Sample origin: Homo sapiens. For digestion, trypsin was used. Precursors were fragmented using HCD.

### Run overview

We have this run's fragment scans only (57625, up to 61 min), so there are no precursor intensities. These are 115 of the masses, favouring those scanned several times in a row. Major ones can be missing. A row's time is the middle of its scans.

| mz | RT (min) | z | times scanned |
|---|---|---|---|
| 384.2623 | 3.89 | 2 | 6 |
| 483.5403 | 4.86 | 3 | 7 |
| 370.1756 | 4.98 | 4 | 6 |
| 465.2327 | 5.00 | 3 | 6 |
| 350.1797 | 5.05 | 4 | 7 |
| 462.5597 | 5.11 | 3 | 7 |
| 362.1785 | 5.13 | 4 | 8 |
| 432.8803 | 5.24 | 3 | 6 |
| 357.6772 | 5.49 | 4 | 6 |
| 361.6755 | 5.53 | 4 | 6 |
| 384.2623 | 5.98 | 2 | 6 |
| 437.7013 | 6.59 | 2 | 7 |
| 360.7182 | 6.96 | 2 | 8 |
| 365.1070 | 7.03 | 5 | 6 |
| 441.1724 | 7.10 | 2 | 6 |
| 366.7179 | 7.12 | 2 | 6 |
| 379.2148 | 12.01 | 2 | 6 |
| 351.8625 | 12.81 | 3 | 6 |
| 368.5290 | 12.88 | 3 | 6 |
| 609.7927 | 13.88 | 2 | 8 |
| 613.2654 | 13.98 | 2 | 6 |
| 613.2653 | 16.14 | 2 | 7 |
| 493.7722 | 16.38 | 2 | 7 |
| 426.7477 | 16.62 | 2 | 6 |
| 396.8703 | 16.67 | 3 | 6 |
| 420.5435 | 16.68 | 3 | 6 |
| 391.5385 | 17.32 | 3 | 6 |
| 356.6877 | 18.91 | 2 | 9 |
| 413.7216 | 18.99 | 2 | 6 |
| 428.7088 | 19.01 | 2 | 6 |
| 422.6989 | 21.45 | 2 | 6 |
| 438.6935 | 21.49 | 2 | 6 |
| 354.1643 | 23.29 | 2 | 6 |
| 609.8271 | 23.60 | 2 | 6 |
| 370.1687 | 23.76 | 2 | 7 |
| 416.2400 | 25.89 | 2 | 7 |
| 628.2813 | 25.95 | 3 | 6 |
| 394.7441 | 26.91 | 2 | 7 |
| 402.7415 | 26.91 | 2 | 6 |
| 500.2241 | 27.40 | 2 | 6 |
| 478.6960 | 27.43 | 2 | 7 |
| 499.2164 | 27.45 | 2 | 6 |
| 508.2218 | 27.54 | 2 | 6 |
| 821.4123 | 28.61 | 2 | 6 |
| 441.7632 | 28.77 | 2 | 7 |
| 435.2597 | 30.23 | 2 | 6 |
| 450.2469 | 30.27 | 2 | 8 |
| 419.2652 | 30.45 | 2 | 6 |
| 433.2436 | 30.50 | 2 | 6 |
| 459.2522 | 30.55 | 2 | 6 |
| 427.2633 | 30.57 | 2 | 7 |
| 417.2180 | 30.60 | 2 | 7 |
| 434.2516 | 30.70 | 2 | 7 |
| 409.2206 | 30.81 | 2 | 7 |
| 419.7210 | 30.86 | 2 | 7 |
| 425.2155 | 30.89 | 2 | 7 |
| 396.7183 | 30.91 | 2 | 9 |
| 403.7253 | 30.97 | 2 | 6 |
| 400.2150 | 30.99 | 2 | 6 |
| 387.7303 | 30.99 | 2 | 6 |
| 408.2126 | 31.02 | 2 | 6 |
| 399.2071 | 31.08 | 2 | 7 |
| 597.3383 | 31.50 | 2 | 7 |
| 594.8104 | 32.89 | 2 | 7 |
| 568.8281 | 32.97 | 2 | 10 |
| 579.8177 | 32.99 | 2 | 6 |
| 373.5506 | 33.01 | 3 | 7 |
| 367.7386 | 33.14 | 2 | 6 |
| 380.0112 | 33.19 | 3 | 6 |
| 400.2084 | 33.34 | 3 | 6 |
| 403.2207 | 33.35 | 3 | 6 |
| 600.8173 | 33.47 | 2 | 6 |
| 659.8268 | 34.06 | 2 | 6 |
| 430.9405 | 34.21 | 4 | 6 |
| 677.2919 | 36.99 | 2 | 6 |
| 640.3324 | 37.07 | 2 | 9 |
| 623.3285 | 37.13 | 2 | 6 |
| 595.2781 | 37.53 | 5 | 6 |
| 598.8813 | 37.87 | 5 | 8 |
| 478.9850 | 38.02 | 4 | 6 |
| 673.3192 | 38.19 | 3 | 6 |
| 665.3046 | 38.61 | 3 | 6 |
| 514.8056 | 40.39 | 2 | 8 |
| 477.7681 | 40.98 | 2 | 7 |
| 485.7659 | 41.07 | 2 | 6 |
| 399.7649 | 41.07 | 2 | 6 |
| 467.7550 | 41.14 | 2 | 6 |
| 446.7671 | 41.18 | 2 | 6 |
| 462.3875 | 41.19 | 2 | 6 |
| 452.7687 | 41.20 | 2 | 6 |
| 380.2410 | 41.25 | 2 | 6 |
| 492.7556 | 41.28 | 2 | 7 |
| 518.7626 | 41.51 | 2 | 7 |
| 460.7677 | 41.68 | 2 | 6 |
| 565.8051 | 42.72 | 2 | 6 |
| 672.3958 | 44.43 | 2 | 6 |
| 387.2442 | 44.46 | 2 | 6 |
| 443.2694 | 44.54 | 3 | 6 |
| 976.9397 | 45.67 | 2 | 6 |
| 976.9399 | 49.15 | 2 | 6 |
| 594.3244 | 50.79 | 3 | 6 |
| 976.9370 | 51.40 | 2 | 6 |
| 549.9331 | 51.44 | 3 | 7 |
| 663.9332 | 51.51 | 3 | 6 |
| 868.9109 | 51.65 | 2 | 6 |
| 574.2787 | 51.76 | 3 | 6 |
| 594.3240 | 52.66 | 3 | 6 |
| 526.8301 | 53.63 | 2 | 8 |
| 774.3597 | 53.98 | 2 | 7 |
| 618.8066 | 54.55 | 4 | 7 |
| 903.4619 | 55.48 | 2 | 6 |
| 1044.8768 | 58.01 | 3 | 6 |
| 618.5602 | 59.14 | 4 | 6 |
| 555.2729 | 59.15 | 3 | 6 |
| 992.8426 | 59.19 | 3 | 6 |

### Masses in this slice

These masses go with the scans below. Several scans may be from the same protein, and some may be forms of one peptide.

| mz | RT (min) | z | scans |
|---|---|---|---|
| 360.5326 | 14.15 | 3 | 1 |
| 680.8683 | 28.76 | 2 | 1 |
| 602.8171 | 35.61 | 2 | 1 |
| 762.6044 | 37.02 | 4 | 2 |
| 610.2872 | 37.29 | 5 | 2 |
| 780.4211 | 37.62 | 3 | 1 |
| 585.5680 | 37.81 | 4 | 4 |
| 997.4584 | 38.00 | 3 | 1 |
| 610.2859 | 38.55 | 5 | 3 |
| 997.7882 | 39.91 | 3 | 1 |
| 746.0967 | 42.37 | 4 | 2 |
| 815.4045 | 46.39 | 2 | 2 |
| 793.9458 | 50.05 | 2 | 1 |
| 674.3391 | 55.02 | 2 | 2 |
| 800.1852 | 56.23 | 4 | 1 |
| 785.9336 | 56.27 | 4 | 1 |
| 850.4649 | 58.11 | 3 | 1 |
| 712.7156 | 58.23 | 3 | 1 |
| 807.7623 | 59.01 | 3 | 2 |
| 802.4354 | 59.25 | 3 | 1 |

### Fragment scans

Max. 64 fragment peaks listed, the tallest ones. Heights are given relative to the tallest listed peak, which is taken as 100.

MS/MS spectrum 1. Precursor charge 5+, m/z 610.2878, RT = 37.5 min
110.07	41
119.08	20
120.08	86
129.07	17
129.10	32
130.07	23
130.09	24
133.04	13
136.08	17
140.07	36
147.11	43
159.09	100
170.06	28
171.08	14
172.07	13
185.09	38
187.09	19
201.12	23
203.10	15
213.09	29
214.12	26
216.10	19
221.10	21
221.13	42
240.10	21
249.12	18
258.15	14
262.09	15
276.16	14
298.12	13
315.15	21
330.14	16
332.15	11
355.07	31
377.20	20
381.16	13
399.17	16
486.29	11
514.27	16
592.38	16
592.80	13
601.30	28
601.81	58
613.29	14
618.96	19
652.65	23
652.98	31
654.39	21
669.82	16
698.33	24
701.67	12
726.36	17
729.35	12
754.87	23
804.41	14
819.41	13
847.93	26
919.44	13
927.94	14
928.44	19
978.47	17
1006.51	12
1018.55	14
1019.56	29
First choice: ETWQQGNTFTC[Carbamidomethyl]SVLH[Carbamidomethyl]EGLHNHHTEK, outside chance or ETWQQGNTFTC[Carbamidomethyl]SVLHEGLHNH[Carbamidomethyl]HTEK, outside chance or ETWQQGNTFTC[Carbamidomethyl]SVLHEGLH[Carbamidomethyl]NHHTEK, outside chance or ETWQQGNTFTC[Carbamidomethyl]SVLHE[Carbamidomethyl]GLHNHHTEK, outside chance
Positional isomers that this scan does not fully resolve.
Interpreted peaks (best match): 110.07 immonium H, 120.08 immonium F, 129.10 y1-H2O, 130.09 y1-NH3, 133.04 immonium C(cam), 147.11 y1, 159.09 immonium W, 172.07 internal GN, 203.10 a2, 213.09 b2-H2O, 216.10 internal NT, 249.12 y4-NH3²⁺, 258.15 y2-H2O, 262.09 internal TC[Carbamidomethyl], 276.16 y2, 315.15 internal WQ, 377.20 y3, 381.16 internal H[Carbamidomethyl]EG, 399.17 b3-H2O, 514.27 y4, 601.30 y10²⁺, 618.96 y15³⁺, 652.65 y16³⁺, 652.98 y16³⁺ isotope, 698.33 y11²⁺, 701.67 y17³⁺, 754.87 y12²⁺, 804.41 y13²⁺, 847.93 y14²⁺, 927.94 y15²⁺, 928.44 y15²⁺ isotope, 978.47 y16²⁺

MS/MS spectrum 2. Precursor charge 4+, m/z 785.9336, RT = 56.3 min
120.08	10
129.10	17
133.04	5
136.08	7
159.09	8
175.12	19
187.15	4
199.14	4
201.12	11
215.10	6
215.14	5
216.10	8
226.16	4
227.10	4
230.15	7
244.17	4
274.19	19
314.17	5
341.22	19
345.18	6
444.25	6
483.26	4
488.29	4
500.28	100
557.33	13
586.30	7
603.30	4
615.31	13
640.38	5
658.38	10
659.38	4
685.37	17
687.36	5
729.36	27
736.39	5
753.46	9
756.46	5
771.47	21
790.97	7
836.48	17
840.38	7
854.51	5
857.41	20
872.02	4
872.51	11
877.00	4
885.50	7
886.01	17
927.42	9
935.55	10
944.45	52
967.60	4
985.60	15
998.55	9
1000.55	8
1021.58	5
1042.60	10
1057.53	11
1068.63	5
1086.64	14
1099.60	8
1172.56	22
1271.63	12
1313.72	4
First choice: TKDVLTITLTPKVTC[Carbamidomethyl]VVVDISQNDPEVR, secure
Interpreted peaks: 133.04 immonium C(cam), 175.12 y1, 187.15 internal LT-CO, 199.14 internal VV, 201.12 internal VT, 215.10 internal DV, 215.14 internal LT, 216.10 internal SQ, 226.16 internal PK, 227.10 internal PE, 230.15 b2, 274.19 y2, 314.17 internal VVD, 345.18 b3, 444.25 b4, 483.26 y4-NH3, 500.28 y4, 557.33 b5, 586.30 internal PKVTC[Carbamidomethyl], 615.31 y5, 658.38 b6, 685.37 internal PKVTC[Carbamidomethyl]V, 729.36 y6, 753.46 b7-H2O, 756.46 b14²⁺, 771.47 b7, 836.48 b15²⁺, 840.38 y7-NH3, 854.51 b8-H2O, 857.41 y7, 872.51 b8, 877.00 b16-H2O²⁺, 886.01 b16²⁺, 927.42 y8-NH3, 935.55 b17²⁺, 944.45 y8, 985.60 b9, 1042.60 b19²⁺, 1057.53 y9, 1068.63 b10-H2O, 1086.64 b10, 1172.56 y10, 1271.63 y11

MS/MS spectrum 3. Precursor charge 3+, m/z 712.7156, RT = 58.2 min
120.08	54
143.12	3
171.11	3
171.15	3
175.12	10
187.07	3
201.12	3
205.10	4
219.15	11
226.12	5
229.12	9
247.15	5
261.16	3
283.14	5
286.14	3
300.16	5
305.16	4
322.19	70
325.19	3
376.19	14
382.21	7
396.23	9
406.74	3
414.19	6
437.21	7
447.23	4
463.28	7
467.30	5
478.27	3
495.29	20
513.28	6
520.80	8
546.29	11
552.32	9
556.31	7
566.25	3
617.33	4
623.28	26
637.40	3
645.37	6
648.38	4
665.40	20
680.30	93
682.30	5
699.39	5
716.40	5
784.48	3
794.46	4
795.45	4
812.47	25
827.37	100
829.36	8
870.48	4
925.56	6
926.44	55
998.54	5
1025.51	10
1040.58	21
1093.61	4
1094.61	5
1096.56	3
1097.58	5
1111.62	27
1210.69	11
First choice: no peptide assigned

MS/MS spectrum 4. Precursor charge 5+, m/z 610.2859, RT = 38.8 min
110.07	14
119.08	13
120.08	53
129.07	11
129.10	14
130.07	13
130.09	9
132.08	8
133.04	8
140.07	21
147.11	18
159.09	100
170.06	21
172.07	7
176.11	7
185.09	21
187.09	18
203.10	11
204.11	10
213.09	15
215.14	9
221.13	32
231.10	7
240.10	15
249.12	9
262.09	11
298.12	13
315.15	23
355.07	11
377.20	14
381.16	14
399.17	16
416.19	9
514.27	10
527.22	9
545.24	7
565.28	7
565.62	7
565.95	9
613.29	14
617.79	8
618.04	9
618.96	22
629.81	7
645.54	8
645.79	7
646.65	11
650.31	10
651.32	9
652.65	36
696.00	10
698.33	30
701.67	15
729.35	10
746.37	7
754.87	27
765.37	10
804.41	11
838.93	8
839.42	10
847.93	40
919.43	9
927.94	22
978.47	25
First choice: ETWQQGNTFTC[Carbamidomethyl]SVLHEGLH[Carbamidomethyl]NHHTEK, uncertain or ETWQQGNTFTC[Carbamidomethyl]SVLHE[Carbamidomethyl]GLHNHHTEK, outside chance
Positional isomers that this scan does not fully resolve.
Interpreted peaks (best match): 110.07 immonium H, 120.08 immonium F, 129.10 y1-H2O, 130.07 y2-NH3²⁺, 130.09 y1-NH3, 133.04 immonium C(cam), 147.11 y1, 159.09 immonium W, 172.07 internal GN, 203.10 a2, 213.09 b2-H2O, 231.10 b2, 249.12 y4-NH3²⁺, 262.09 internal TC[Carbamidomethyl], 315.15 internal WQ, 377.20 y3, 399.17 b3-H2O, 416.19 internal TWQ, 514.27 y4, 527.22 b4-H2O, 545.24 b4, 565.28 y9²⁺, 565.62 y14³⁺, 565.95 y14³⁺ isotope, 618.96 y15³⁺, 629.81 y10²⁺, 651.32 y5, 652.65 y16³⁺, 698.33 y11²⁺, 701.67 y17³⁺, 746.37 y12-NH3²⁺, 754.87 y12²⁺, 765.37 y6, 804.41 y13²⁺, 838.93 y14-H2O²⁺, 839.42 y14-NH3²⁺, 847.93 y14²⁺, 919.43 y15-NH3²⁺, 927.94 y15²⁺, 978.47 y16²⁺

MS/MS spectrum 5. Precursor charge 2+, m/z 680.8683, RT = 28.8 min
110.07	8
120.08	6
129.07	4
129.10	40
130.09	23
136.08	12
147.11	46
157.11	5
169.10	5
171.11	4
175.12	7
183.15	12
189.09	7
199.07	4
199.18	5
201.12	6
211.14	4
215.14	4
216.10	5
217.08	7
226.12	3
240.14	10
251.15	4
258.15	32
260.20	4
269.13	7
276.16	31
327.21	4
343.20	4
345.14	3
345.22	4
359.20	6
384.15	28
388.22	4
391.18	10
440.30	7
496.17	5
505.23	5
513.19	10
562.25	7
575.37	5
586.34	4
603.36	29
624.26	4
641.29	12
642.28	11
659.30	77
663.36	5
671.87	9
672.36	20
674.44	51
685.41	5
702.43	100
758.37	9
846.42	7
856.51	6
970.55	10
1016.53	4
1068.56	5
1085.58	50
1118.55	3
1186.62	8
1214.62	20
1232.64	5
First choice: RAVLYVPGNDEK, secure
Interpreted peaks: 129.10 y1-H2O, 130.09 y1-NH3, 136.08 immonium Y, 147.11 y1, 171.11 internal AV, 258.15 y2-H2O, 269.13 internal PGN, 276.16 y2, 327.21 b3, 384.15 internal PGND, 391.18 y3, 440.30 b4, 505.23 y4, 513.19 internal PGNDE, 562.25 y5, 575.37 a5, 586.34 b5-NH3, 603.36 b5, 641.29 y6-H2O, 642.28 y6-NH3, 659.30 y6, 671.87 precursor-H2O²⁺, 672.36 precursor-NH3²⁺, 674.44 a6, 685.41 b6-NH3, 702.43 b6, 758.37 y7, 856.51 b8, 970.55 b9, 1085.58 b10, 1186.62 y11-H2O, 1214.62 b11

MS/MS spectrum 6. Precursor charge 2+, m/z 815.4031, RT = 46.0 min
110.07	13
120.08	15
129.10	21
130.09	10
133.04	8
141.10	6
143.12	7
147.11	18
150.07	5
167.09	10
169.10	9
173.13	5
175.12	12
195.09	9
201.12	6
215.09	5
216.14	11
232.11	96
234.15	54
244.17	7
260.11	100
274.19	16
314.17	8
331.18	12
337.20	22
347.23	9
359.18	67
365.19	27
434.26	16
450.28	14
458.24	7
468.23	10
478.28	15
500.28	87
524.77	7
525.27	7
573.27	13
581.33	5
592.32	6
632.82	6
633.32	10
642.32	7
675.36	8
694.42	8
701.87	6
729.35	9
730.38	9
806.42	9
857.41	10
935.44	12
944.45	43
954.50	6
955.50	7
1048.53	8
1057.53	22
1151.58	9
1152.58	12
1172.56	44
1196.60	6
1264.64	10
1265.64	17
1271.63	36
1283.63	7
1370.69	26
Compared with scan 2, the neutral mass is about 1510.91 Da lighter. Recurring here: scan 2's y2, y4, y6, y7, y8, y9, y10 and y11.
First choice: C[Carbamidomethyl]VVVDISQNDPEVR, secure
Interpreted peaks: 133.04 a1, 173.13 internal IS-CO, 175.12 y1, 201.12 internal IS, 232.11 a2, 260.11 b2, 274.19 y2, 314.17 internal VVD, 331.18 a3, 359.18 b3, 458.24 b4, 500.28 y4, 573.27 b5, 729.35 y6, 857.41 y7, 944.45 y8, 1057.53 y9, 1172.56 y10, 1271.63 y11, 1370.69 y12

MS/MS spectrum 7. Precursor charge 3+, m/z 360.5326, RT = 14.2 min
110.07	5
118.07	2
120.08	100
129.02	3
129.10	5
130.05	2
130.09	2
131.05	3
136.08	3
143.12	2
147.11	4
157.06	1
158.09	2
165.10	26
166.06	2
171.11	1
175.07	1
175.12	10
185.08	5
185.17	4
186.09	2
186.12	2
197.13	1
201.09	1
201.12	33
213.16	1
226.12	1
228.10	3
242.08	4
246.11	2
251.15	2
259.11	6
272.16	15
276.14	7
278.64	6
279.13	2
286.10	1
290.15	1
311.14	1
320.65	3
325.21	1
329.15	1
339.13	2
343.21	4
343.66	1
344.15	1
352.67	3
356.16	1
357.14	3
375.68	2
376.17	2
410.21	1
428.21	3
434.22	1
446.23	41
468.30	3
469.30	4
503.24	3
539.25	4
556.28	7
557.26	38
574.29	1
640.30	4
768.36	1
First choice: VLVQHC[Carbamidomethyl]PAR, probable
Interpreted peaks: 110.07 immonium H, 158.09 y1-NH3, 175.12 y1, 185.17 a2, 213.16 b2, 320.65 y5²⁺, 343.21 y3, 376.17 y6-NH3²⁺, 434.22 y7²⁺, 503.24 y4, 640.30 y5, 768.36 y6

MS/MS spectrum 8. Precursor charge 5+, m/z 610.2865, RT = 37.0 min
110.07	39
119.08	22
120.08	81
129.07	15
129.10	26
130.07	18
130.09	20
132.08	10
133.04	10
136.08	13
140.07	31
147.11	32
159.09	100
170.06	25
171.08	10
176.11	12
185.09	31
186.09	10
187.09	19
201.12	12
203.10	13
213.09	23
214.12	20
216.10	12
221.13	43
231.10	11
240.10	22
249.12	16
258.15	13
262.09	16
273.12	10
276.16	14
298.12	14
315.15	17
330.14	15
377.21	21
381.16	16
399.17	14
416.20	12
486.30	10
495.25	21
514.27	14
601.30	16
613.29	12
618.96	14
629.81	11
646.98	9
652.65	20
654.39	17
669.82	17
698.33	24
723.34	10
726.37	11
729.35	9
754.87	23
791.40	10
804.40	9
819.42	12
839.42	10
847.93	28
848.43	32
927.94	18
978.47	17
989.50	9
First choice: ETWQQGNTFTC[Carbamidomethyl]SVLHEGLHNH[Carbamidomethyl]HTEK, outside chance or ETWQQGNTFTC[Carbamidomethyl]SVLHEGLH[Carbamidomethyl]NHHTEK, outside chance or ETWQQGNTFTC[Carbamidomethyl]SVLHE[Carbamidomethyl]GLHNHHTEK, outside chance
Positional isomers that this scan does not fully resolve.
Interpreted peaks (best match): 110.07 immonium H, 120.08 immonium F, 129.10 y1-H2O, 130.09 y1-NH3, 133.04 immonium C(cam), 147.11 y1, 159.09 immonium W, 186.09 internal QG, 203.10 a2, 213.09 b2-H2O, 216.10 internal NT, 231.10 b2, 249.12 y4-NH3²⁺, 258.15 y2-H2O, 262.09 internal TC[Carbamidomethyl], 273.12 internal GNT, 276.16 y2, 315.15 internal WQ, 377.21 y3, 399.17 b3-H2O, 416.20 internal TWQ, 514.27 y4, 618.96 y15³⁺, 629.81 y10²⁺, 652.65 y16³⁺, 698.33 y11²⁺, 754.87 y12²⁺, 804.40 y13²⁺, 839.42 y14-NH3²⁺, 847.93 y14²⁺, 848.43 y14²⁺ isotope, 927.94 y15²⁺, 978.47 y16²⁺

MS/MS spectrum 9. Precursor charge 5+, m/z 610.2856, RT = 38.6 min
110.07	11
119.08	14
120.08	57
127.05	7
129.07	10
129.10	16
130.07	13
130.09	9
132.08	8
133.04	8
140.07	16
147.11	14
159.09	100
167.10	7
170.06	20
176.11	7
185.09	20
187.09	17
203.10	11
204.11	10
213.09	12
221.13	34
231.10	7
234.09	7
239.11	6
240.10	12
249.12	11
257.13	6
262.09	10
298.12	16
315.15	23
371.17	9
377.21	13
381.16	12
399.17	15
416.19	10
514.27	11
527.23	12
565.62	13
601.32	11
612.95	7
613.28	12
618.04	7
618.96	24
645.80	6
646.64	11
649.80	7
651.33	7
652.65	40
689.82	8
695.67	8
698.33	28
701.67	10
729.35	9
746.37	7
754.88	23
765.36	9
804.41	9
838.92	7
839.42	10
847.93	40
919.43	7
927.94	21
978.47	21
First choice: ETWQQGNTFTC[Carbamidomethyl]SVLHEGLH[Carbamidomethyl]NHHTEK, outside chance or ETWQQGNTFTC[Carbamidomethyl]SVLH[Carbamidomethyl]EGLHNHHTEK, outside chance or ETWQQGNTFTC[Carbamidomethyl]SVLHE[Carbamidomethyl]GLHNHHTEK, outside chance
Positional isomers that this scan does not fully resolve.
Interpreted peaks (best match): 110.07 immonium H, 120.08 immonium F, 129.10 y1-H2O, 130.09 y1-NH3, 133.04 immonium C(cam), 147.11 y1, 159.09 immonium W, 203.10 a2, 213.09 b2-H2O, 231.10 b2, 234.09 internal TC[Carbamidomethyl]-CO, 239.11 internal HT, 249.12 y4-NH3²⁺, 257.13 internal QQ, 262.09 internal TC[Carbamidomethyl], 315.15 internal WQ, 377.21 y3, 399.17 b3-H2O, 416.19 internal TWQ, 514.27 y4, 527.23 b4-H2O, 565.62 y14³⁺, 618.96 y15³⁺, 651.33 y5, 652.65 y16³⁺, 689.82 y11-NH3²⁺, 698.33 y11²⁺, 701.67 y17³⁺, 746.37 y12-NH3²⁺, 754.88 y12²⁺, 765.36 y6, 804.41 y13²⁺, 838.92 y14-H2O²⁺, 839.42 y14-NH3²⁺, 847.93 y14²⁺, 919.43 y15-NH3²⁺, 927.94 y15²⁺, 978.47 y16²⁺

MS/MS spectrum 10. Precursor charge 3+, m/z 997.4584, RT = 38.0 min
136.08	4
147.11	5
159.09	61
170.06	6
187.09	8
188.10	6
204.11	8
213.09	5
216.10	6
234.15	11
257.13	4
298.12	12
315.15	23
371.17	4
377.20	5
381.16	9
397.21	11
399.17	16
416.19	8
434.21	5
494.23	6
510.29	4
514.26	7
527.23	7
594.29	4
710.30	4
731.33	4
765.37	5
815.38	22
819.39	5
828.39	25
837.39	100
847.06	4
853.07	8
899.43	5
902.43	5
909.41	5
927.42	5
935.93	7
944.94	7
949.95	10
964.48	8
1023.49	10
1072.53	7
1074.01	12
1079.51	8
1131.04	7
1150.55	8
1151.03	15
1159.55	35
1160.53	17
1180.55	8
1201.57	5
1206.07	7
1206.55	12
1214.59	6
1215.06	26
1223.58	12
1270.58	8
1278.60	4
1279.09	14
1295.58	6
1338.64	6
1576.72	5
First choice: ETWQQGNTFTC[Carbamidomethyl]SVLHEGLHNHHTEK, secure
Interpreted peaks: 147.11 y1, 159.09 immonium W, 188.10 internal NT-CO, 213.09 b2-H2O, 216.10 internal NT, 257.13 internal QQ, 315.15 internal WQ, 377.20 y3, 399.17 b3-H2O, 416.19 internal TWQ, 514.26 y4, 527.23 b4-H2O, 765.37 y6, 899.43 y15²⁺, 902.43 y7, 949.95 y16²⁺, 1023.49 y17²⁺, 1072.53 y9, 1074.01 y18²⁺, 1131.04 y19²⁺, 1150.55 y20-H2O²⁺, 1151.03 y20-NH3²⁺, 1159.55 y20²⁺, 1201.57 y10, 1215.06 y21-NH3²⁺, 1223.58 y21²⁺, 1278.60 y22-H2O²⁺, 1279.09 y22-NH3²⁺, 1338.64 y11

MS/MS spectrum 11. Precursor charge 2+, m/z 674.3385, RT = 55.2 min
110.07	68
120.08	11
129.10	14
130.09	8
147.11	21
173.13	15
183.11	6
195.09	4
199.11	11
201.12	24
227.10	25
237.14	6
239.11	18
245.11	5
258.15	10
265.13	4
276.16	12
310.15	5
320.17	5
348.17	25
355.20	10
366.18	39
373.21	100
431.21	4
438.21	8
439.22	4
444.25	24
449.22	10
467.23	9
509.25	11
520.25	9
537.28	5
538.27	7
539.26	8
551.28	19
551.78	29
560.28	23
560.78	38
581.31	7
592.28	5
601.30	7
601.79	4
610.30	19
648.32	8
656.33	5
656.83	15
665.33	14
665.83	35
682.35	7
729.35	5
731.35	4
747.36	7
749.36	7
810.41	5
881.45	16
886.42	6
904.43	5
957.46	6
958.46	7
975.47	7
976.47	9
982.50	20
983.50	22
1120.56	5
First choice: EVHTAQTHAPEK, secure
Interpreted peaks: 110.07 immonium H, 129.10 y1-H2O, 130.09 y1-NH3, 147.11 y1, 199.11 internal PE-CO, 201.12 a2, 227.10 internal PE, 237.14 internal VH, 239.11 internal HT, 258.15 y2-H2O, 276.16 y2, 310.15 internal HTA, 348.17 b3-H2O, 355.20 y3-H2O, 366.18 b3, 373.21 y3, 438.21 internal HTAQ, 444.25 y4, 449.22 b4-H2O, 467.23 b4, 520.25 b5-H2O, 538.27 b5, 551.28 y10-H2O²⁺, 560.28 y10²⁺, 581.31 y5, 592.28 b11-H2O²⁺, 601.30 y11-NH3²⁺, 648.32 b6-H2O, 665.33 precursor-H2O²⁺, 682.35 y6, 749.36 b7-H2O, 810.41 y7, 881.45 y8, 886.42 b8-H2O, 904.43 b8, 957.46 b9-H2O, 958.46 b9-H2O isotope, 975.47 b9, 982.50 y9, 983.50 y9 isotope

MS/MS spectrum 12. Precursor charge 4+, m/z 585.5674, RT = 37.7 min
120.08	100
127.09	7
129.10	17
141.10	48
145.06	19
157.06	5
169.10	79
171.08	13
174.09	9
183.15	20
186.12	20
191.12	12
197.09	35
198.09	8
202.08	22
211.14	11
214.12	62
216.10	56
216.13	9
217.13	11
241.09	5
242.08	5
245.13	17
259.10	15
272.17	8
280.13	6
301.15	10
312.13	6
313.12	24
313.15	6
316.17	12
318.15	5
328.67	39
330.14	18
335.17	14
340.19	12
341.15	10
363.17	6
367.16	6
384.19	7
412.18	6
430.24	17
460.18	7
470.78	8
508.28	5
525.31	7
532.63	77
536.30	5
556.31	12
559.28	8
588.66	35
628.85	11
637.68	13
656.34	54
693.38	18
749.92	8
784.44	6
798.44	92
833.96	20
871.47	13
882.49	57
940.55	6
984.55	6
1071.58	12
First choice: VNSGAFPAPIEK[Carbamidomethyl]SISKPEGTPR, probable
Interpreted peaks: 120.08 immonium F, 141.10 internal PA-CO, 145.06 internal SG, 169.10 internal PA, 174.09 internal NS-CO, 183.15 internal PI-CO, 186.12 a2, 197.09 b2-NH3, 198.09 internal SGA-H2O, 202.08 internal NS, 211.14 internal PI, 214.12 b2, 216.10 internal SGA, 216.13 internal SK, 217.13 internal FP-CO, 241.09 internal NSG-H2O, 245.13 internal FP, 259.10 internal NSG, 272.17 y2, 301.15 b3, 316.17 internal AFP, 328.67 y6²⁺, 330.14 internal NSGA, 340.19 internal PIE, 341.15 b4-NH3, 363.17 internal SGAF, 412.18 b5-NH3, 430.24 y4, 508.28 internal PAPIE, 525.31 internal PIEK[Carbamidomethyl], 532.63 y14³⁺, 536.30 y10²⁺, 556.31 y15³⁺, 588.66 y16³⁺, 628.85 y11²⁺, 637.68 y17³⁺, 656.34 y6, 693.38 y12²⁺, 749.92 y13²⁺, 784.44 y7, 798.44 y14²⁺, 833.96 y15²⁺, 871.47 y8, 882.49 y16²⁺, 984.55 y9, 1071.58 y10

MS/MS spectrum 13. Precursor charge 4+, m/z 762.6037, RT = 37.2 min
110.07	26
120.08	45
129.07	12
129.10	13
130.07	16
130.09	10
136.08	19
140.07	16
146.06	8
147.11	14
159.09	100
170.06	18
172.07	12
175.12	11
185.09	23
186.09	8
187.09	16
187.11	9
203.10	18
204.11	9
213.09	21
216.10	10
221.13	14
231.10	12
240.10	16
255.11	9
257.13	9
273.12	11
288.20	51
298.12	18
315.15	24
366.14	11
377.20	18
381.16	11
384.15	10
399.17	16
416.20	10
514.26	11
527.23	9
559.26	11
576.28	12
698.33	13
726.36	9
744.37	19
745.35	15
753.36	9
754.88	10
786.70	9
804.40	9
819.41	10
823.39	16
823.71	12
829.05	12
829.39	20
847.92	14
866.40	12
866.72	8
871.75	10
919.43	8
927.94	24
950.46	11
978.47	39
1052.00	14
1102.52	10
First choice: ETWQQGNTFTC[Carbamidomethyl]SVLHEGLHNH[Carbamidomethyl]HTEK, outside chance or ETWQQGNTFTC[Carbamidomethyl]SVLHEGLH[Carbamidomethyl]NHHTEK, outside chance or ETWQQGNTFTC[Carbamidomethyl]SVLH[Carbamidomethyl]EGLHNHHTEK, outside chance or ETWQQGNTFTC[Carbamidomethyl]SVLHE[Carbamidomethyl]GLHNHHTEK, outside chance
Positional isomers that this scan does not fully resolve.
Interpreted peaks (best match): 110.07 immonium H, 120.08 immonium F, 129.10 y1-H2O, 130.07 y2-NH3²⁺, 130.09 y1-NH3, 147.11 y1, 159.09 immonium W, 172.07 internal GN, 186.09 internal QG, 187.11 internal SV, 203.10 a2, 213.09 b2-H2O, 216.10 internal NT, 231.10 b2, 255.11 internal GNT-H2O, 257.13 internal QQ, 273.12 internal GNT, 315.15 internal WQ, 377.20 y3, 399.17 b3-H2O, 416.20 internal TWQ, 514.26 y4, 527.23 b4-H2O, 698.33 y11²⁺, 754.88 y12²⁺, 804.40 y13²⁺, 847.92 y14²⁺, 919.43 y15-NH3²⁺, 927.94 y15²⁺, 978.47 y16²⁺, 1052.00 y17²⁺, 1102.52 y18²⁺

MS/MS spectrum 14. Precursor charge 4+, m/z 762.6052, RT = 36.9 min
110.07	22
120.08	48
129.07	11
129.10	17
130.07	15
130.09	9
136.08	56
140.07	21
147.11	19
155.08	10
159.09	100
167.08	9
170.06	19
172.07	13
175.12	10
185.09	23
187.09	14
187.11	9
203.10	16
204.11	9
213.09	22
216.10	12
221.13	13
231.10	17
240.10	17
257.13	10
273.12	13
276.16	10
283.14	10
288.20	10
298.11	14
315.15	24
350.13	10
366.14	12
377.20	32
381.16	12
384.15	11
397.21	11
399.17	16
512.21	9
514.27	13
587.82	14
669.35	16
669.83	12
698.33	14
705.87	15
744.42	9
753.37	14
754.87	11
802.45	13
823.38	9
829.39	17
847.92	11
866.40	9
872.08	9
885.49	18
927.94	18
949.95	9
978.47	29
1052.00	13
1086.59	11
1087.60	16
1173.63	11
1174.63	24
First choice: ETWQQGNTFTC[Carbamidomethyl]SVLHEGLHNH[Carbamidomethyl]HTEK, outside chance or ETWQQGNTFTC[Carbamidomethyl]SVLHEGLH[Carbamidomethyl]NHHTEK, outside chance or ETWQQGNTFTC[Carbamidomethyl]SVLH[Carbamidomethyl]EGLHNHHTEK, outside chance
Positional isomers that this scan does not fully resolve.
Interpreted peaks (best match): 110.07 immonium H, 120.08 immonium F, 129.10 y1-H2O, 130.07 y2-NH3²⁺, 130.09 y1-NH3, 147.11 y1, 159.09 immonium W, 172.07 internal GN, 187.11 internal SV, 203.10 a2, 213.09 b2-H2O, 216.10 internal NT, 231.10 b2, 257.13 internal QQ, 273.12 internal GNT, 276.16 y2, 315.15 internal WQ, 377.20 y3, 399.17 b3-H2O, 514.27 y4, 698.33 y11²⁺, 754.87 y12²⁺, 847.92 y14²⁺, 927.94 y15²⁺, 978.47 y16²⁺, 1052.00 y17²⁺

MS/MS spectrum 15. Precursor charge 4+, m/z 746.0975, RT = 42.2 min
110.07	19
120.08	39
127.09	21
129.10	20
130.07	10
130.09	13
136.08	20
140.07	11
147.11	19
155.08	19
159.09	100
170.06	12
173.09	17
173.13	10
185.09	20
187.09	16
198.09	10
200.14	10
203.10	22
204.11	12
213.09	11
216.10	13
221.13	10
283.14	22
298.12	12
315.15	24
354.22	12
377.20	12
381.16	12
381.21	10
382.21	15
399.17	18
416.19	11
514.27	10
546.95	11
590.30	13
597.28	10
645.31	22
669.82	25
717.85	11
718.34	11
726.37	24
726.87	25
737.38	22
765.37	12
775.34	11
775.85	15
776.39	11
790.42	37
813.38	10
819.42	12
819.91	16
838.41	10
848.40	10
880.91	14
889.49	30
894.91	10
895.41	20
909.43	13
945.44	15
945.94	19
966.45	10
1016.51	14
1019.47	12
First choice: ETWQQGNTFTC[Trioxidation]SVLHEGLHNHHTEK, uncertain
Interpreted peaks: 110.07 immonium H, 120.08 immonium F, 129.10 y1-H2O, 130.07 y2-NH3²⁺, 130.09 y1-NH3, 147.11 y1, 159.09 immonium W, 203.10 a2, 213.09 b2-H2O, 377.20 y3, 399.17 b3-H2O, 416.19 internal TWQ, 514.27 y4, 669.82 y11²⁺, 717.85 y12-NH3²⁺, 726.37 y12²⁺, 726.87 y12²⁺ isotope, 765.37 y6, 819.42 y14²⁺, 894.91 y15²⁺, 895.41 y15²⁺ isotope, 945.44 y16²⁺, 945.94 y16²⁺ isotope

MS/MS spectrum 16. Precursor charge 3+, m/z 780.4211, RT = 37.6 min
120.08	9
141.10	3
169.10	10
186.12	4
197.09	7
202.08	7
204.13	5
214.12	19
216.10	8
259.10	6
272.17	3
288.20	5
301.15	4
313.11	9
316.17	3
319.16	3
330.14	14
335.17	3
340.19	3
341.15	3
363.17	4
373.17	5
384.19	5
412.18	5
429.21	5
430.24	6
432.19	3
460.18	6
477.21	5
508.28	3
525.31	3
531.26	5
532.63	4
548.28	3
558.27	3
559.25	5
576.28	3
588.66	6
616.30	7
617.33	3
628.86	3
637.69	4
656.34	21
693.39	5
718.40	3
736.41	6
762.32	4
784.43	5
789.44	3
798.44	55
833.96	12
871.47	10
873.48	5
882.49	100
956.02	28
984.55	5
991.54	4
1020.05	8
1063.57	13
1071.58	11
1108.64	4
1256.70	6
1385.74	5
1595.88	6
The same neutral mass as scan 12, in a different charge state and at about the same time. The peaks in common include that scan's y7, y8, y9, y10, y11²⁺, y14²⁺, y15²⁺ and y16²⁺.
First choice: VNSGAFPAPIEK[Carbamidomethyl]SISKPEGTPR, probable
Interpreted peaks: 120.08 immonium F, 141.10 internal PA-CO, 169.10 internal PA, 186.12 a2, 197.09 b2-NH3, 202.08 internal NS, 214.12 b2, 216.10 internal SGA, 259.10 internal NSG, 272.17 y2, 301.15 b3, 316.17 internal AFP, 330.14 internal NSGA, 340.19 internal PIE, 341.15 b4-NH3, 363.17 internal SGAF, 412.18 b5-NH3, 429.21 b5, 430.24 y4, 508.28 internal PAPIE, 525.31 internal PIEK[Carbamidomethyl], 548.28 a6, 558.27 b6-H2O, 559.25 b6-NH3, 576.28 b6, 628.86 y11²⁺, 656.34 y6, 784.43 y7, 789.44 y14-H2O²⁺, 798.44 y14²⁺, 833.96 y15²⁺, 871.47 y8, 873.48 y16-H2O²⁺, 882.49 y16²⁺, 956.02 y17²⁺, 984.55 y9, 991.54 y18²⁺, 1020.05 y19²⁺, 1063.57 y20²⁺, 1071.58 y10, 1256.70 y11, 1385.74 y12, 1595.88 y14

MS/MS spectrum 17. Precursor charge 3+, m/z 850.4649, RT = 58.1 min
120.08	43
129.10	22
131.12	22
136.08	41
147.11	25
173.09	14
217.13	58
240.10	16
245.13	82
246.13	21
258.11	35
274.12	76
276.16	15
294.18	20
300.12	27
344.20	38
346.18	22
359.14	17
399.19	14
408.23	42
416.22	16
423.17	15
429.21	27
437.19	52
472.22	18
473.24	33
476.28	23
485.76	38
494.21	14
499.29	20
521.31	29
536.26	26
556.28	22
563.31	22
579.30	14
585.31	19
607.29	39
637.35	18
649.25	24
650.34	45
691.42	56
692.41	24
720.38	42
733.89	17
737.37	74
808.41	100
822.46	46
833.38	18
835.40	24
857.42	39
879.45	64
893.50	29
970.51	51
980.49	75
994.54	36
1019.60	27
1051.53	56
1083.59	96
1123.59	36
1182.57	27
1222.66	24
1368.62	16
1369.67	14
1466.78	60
First choice: KLEQPM[Oxidation]NLIPFVETAMGLLNFK, secure
Interpreted peaks: 120.08 immonium F, 129.10 y1-H2O, 147.11 y1, 294.18 y2, 344.20 internal PFV, 359.14 internal PM[Oxidation]N, 408.23 y3, 429.21 b7²⁺, 473.24 internal PFVE, 485.76 b8²⁺, 499.29 b4, 521.31 y4, 585.31 internal PM[Oxidation]NLI, 691.42 y6, 733.89 y13²⁺, 822.46 y7, 857.42 b7, 893.50 y8, 970.51 b8, 994.54 y9, 1019.60 b9-CH4SO, 1083.59 b9, 1123.59 y10, 1222.66 y11, 1466.78 y13
Likely also present: LC[Carbamidomethyl]YVALDFEQEMATAASSSSLEK (3+), giving 274.12 b2, 276.16 y2, 437.19 b3, 476.28 y4, 536.26 b4, 563.31 y5, 607.29 b5, 650.34 y6, 720.38 b6, 737.37 y7, 808.41 y8, 835.40 b7, 879.45 y9, 980.49 y10, 1051.53 y11, 1182.57 y12, 1368.62 b11

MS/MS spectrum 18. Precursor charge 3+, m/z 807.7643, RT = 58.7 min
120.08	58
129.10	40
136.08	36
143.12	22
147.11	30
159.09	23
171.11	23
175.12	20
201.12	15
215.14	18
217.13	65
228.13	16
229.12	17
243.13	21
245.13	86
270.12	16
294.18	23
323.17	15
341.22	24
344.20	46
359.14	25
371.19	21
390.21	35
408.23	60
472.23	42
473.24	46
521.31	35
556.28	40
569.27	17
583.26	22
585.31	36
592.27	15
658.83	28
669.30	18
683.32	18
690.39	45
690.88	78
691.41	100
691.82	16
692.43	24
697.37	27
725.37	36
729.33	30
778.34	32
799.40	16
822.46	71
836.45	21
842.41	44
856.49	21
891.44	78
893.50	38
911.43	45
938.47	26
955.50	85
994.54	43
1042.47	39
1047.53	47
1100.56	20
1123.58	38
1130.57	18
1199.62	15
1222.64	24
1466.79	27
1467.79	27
Against scan 17, the neutral mass is about 128.10 Da lighter. The peaks in common include scan 17's y4, y6, y7, y8, y9, y10, y11 and y13. Shifted by that mass: scan 17's b4 to 371.19 (b3 here), b7 to 729.33 (b6 here), b8 to 842.41 (b7 here), b9 to 955.50 (b8 here).
First choice: LEQPM[Oxidation]NLIPFVETAMGLLNFK, secure
Interpreted peaks: 120.08 immonium F, 129.10 y1-H2O, 147.11 y1, 215.14 a2, 243.13 b2, 294.18 y2, 341.22 internal NLI, 344.20 internal PFV, 359.14 internal PM[Oxidation]N, 371.19 b3, 408.23 y3, 472.23 internal PM[Oxidation]NL, 473.24 internal PFVE, 521.31 y4, 585.31 internal PM[Oxidation]NLI, 691.41 y6, 729.33 b6, 822.46 y7, 842.41 b7, 893.50 y8, 938.47 b8-NH3, 955.50 b8, 994.54 y9, 1123.58 y10, 1199.62 b10, 1222.64 y11, 1466.79 y13, 1467.79 y13 isotope

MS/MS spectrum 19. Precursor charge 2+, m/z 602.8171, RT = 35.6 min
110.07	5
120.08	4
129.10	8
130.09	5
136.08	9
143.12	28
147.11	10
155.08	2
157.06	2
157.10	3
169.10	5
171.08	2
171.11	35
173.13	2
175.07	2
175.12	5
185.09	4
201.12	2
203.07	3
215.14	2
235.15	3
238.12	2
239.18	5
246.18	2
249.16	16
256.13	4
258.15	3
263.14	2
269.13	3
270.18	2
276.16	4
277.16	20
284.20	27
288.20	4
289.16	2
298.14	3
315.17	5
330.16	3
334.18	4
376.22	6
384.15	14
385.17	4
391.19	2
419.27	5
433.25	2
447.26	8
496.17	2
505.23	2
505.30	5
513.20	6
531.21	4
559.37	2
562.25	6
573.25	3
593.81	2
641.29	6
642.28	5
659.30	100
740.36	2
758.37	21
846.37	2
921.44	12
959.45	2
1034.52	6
Compared with scan 5, this peptide measures about 156.10 Da lighter. The peaks in common include scan 5's y1, y2, y3, y4, y5, y6 and y7. Moved by the same mass: that scan's b3 to 171.11 (b2 here), b4 to 284.20 (b3 here), b5 to 447.26 (b4 here).
First choice: AVLYVPGNDEK, secure
Interpreted peaks: 129.10 y1-H2O, 130.09 y1-NH3, 136.08 immonium Y, 143.12 a2, 147.11 y1, 155.08 internal PG, 171.11 b2, 235.15 internal YV-CO, 249.16 internal LY-CO, 258.15 y2-H2O, 263.14 internal YV, 269.13 internal PGN, 276.16 y2, 277.16 internal LY, 284.20 b3, 330.16 y6²⁺, 376.22 internal VLY, 384.15 internal PGND, 391.19 y3, 419.27 a4, 447.26 b4, 505.23 y4, 513.20 internal PGNDE, 562.25 y5, 593.81 precursor-H2O²⁺, 641.29 y6-H2O, 642.28 y6-NH3, 659.30 y6, 740.36 y7-H2O, 758.37 y7, 921.44 y8, 1034.52 y9

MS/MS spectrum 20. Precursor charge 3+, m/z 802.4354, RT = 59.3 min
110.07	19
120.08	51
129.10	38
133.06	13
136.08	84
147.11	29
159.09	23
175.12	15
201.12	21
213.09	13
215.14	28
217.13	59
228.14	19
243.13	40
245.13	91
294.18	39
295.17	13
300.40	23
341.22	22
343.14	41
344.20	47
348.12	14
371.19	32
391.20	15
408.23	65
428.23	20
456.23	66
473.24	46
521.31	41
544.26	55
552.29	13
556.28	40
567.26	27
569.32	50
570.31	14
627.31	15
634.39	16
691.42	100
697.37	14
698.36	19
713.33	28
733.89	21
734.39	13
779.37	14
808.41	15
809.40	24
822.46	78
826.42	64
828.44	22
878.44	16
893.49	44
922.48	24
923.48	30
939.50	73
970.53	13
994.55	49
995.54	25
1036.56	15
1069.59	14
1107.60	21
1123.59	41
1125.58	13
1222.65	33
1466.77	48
Against scan 18, the neutral mass is about 15.99 Da lighter. Recurring here: scan 18's y4, y6, y7, y8, y9, y10, y11 and y13. Shifted by that mass: scan 18's b6 to 713.33, b7 to 826.42, b8 to 939.50.
First choice: LEQPMNLIPFVETAMGLLNFK, probable
Interpreted peaks: 120.08 immonium F, 129.10 y1-H2O, 147.11 y1, 215.14 a2, 217.13 internal PF-CO, 228.14 internal NL, 243.13 b2, 245.13 internal PF, 294.18 y2, 341.22 internal NLI, 343.14 internal PMN, 344.20 internal PFV, 371.19 b3, 391.20 y3-NH3, 408.23 y3, 456.23 internal PMNL, 473.24 internal PFVE, 521.31 y4, 569.32 internal PMNLI, 634.39 y5, 691.42 y6, 713.33 b6, 733.89 y13²⁺, 808.41 b7-H2O, 809.40 b7-NH3, 822.46 y7, 826.42 b7, 893.49 y8, 922.48 b8-NH3, 939.50 b8, 994.55 y9, 1036.56 b9, 1123.59 y10, 1222.65 y11, 1466.77 y13

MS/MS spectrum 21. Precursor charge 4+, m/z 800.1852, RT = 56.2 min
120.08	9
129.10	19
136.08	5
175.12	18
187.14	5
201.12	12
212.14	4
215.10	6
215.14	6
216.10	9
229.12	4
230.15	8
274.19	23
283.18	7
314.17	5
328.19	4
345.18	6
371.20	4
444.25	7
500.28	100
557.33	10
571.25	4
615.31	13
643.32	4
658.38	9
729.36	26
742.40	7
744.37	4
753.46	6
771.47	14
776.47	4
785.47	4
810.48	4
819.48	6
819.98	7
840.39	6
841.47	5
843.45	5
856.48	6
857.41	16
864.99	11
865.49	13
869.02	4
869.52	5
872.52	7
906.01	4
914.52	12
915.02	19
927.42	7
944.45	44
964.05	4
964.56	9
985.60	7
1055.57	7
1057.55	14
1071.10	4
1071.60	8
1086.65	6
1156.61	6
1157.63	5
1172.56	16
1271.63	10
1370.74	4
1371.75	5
Against scan 2, the neutral mass is about 57.01 Da heavier. Shared peaks include scan 2's y2, y4, y5, y6, y7, y8, y10 and y11. Moved by the same mass, divided by the ion's charge: that scan's b15²⁺ to 864.99, b16²⁺ to 914.52, b17²⁺ to 964.05, b19²⁺ to 1071.10.
First choice: TKDVLTITLTPK[Carbamidomethyl]VTC[Carbamidomethyl]VVVDISQNDPEVR, favoured
Interpreted peaks: 175.12 y1, 187.14 internal LT-CO, 201.12 internal VT, 212.14 b2-H2O, 215.10 internal DV, 215.14 internal LT, 216.10 internal SQ, 229.12 internal DI, 230.15 b2, 274.19 y2, 283.18 internal PK[Carbamidomethyl], 314.17 internal VVD, 328.19 internal DVL, 345.18 b3, 444.25 b4, 500.28 y4, 557.33 b5, 615.31 y5, 658.38 b6, 729.36 y6, 742.40 internal PK[Carbamidomethyl]VTC[Carbamidomethyl]V, 753.46 b7-H2O, 771.47 b7, 840.39 y7-NH3, 857.41 y7, 864.99 b15²⁺, 865.49 b15²⁺ isotope, 872.52 b8, 906.01 b16-NH3²⁺, 914.52 b16²⁺, 915.02 b16²⁺ isotope, 927.42 y8-NH3, 944.45 y8, 964.05 b17²⁺, 985.60 b9, 1071.10 b19²⁺, 1071.60 b19²⁺ isotope, 1086.65 b10, 1172.56 y10, 1271.63 y11

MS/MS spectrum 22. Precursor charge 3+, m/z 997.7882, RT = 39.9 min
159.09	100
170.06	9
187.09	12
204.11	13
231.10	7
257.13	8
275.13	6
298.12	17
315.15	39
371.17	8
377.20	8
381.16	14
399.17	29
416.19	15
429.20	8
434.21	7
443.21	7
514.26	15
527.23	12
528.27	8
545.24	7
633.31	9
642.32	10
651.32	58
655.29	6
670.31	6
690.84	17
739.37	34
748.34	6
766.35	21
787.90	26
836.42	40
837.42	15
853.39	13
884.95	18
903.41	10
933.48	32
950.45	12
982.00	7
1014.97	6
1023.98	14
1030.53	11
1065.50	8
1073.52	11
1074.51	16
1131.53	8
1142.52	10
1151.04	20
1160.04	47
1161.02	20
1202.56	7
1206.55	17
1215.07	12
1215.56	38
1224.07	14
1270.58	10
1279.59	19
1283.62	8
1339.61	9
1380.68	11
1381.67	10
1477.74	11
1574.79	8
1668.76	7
Compared with scan 10, the neutral mass is about 0.99 Da heavier. Shared peaks include that scan's y3 and y4. Moved by the same mass: that scan's y6 to 766.35, y7 to 903.41, y9 to 1073.52, y10 to 1202.56, y11 to 1339.61.
First choice: ETWQQGNTFTC[Carbamidomethyl]SVLHEGLHN[Deamidated]HHTEK, secure
Interpreted peaks: 159.09 immonium W, 231.10 b2, 257.13 internal QQ, 275.13 internal HH, 315.15 internal WQ, 377.20 y3, 399.17 b3-H2O, 416.19 internal TWQ, 443.21 y7-H2O²⁺, 514.26 y4, 527.23 b4-H2O, 545.24 b4, 633.31 y5-H2O, 651.32 y5, 655.29 b5-H2O, 670.31 y11²⁺, 748.34 y6-H2O, 766.35 y6, 903.41 y7, 950.45 y16²⁺, 1014.97 y17-H2O²⁺, 1023.98 y17²⁺, 1065.50 y18-H2O²⁺, 1073.52 y9, 1074.51 y18²⁺, 1131.53 y19²⁺, 1151.04 y20-H2O²⁺, 1160.04 y20²⁺, 1202.56 y10, 1215.56 y21-NH3²⁺, 1224.07 y21²⁺, 1279.59 y22-NH3²⁺, 1339.61 y11

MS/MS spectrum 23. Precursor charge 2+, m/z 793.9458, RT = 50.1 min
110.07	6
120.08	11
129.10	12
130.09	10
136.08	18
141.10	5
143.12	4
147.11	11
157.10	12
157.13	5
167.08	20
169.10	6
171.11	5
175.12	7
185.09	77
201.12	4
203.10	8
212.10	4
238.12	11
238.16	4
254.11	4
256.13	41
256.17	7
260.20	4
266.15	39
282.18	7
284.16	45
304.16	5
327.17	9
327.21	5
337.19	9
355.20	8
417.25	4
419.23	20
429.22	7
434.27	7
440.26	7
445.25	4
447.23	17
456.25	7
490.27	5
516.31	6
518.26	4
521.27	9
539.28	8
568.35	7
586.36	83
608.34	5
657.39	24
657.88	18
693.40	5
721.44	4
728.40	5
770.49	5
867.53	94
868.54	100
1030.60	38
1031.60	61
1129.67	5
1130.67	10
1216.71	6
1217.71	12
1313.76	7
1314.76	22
First choice: TTAPSVYPLAPGTALK, secure
Interpreted peaks: 129.10 y1-H2O, 130.09 y1-NH3, 136.08 immonium Y, 141.10 internal AP-CO, 147.11 y1, 169.10 internal AP, 185.09 b2-H2O, 203.10 b2, 256.13 b3-H2O, 260.20 y2, 266.15 internal PSV-H2O, 282.18 internal PLA, 284.16 internal PSV, 327.17 internal APGT, 355.20 internal APSV, 434.27 y9²⁺, 445.25 internal YPLA, 447.23 internal PSVY, 539.28 b6-H2O, 568.35 y6-H2O, 586.36 y6, 657.39 y7, 770.49 y8, 867.53 y9, 868.54 y9 isotope, 1030.60 y10, 1129.67 y11, 1216.71 y12, 1313.76 y13

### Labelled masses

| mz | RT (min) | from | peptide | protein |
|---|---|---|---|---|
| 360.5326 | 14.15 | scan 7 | VLVQHC[Carbamidomethyl]PAR | KDM2A |
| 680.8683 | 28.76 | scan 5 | RAVLYVPGNDEK | CLYBL |
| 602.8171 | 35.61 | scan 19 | AVLYVPGNDEK | CLYBL |
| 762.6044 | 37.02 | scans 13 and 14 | ETWQQGNTFTC[Carbamidomethyl]SVLHEGLHNH[Carbamidomethyl]HTEK (only a guess) | - |
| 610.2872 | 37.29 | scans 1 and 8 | ETWQQGNTFTC[Carbamidomethyl]SVLHEGLHNH[Carbamidomethyl]HTEK (only a guess) | - |
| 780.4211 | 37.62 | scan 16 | VNSGAFPAPIEK[Carbamidomethyl]SISKPEGTPR | - |
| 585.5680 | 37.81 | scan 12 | VNSGAFPAPIEK[Carbamidomethyl]SISKPEGTPR | - |
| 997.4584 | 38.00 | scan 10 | ETWQQGNTFTC[Carbamidomethyl]SVLHEGLHNHHTEK | - |
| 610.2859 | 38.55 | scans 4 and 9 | ETWQQGNTFTC[Carbamidomethyl]SVLHEGLH[Carbamidomethyl]NHHTEK (uncertain) | - |
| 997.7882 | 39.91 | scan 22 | ETWQQGNTFTC[Carbamidomethyl]SVLHEGLHN[Deamidated]HHTEK | - |
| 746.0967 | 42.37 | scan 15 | ETWQQGNTFTC[Trioxidation]SVLHEGLHNHHTEK (only a guess) | - |
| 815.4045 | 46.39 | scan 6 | C[Carbamidomethyl]VVVDISQNDPEVR | - |
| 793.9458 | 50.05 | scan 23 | TTAPSVYPLAPGTALK | - |
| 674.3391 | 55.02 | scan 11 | EVHTAQTHAPEK | - |
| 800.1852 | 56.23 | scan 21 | TKDVLTITLTPK[Carbamidomethyl]VTC[Carbamidomethyl]VVVDISQNDPEVR (uncertain) | - |
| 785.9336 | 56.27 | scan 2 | TKDVLTITLTPKVTC[Carbamidomethyl]VVVDISQNDPEVR | - |
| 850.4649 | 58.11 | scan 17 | KLEQPM[Oxidation]NLIPFVETAMGLLNFK | CLYBL |
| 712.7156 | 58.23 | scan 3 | unknown | - |
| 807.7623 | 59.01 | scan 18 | LEQPM[Oxidation]NLIPFVETAMGLLNFK | CLYBL |
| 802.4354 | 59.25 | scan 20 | LEQPMNLIPFVETAMGLLNFK | CLYBL |

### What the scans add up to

- Scans 5, 17, 18, 19 and 20: 4 peptides of Citramalyl-CoA lyase, mitochondrial (CLYBL, Q8N0X4). These scans cover residues 46-57 and 159-180 of its 340 residues.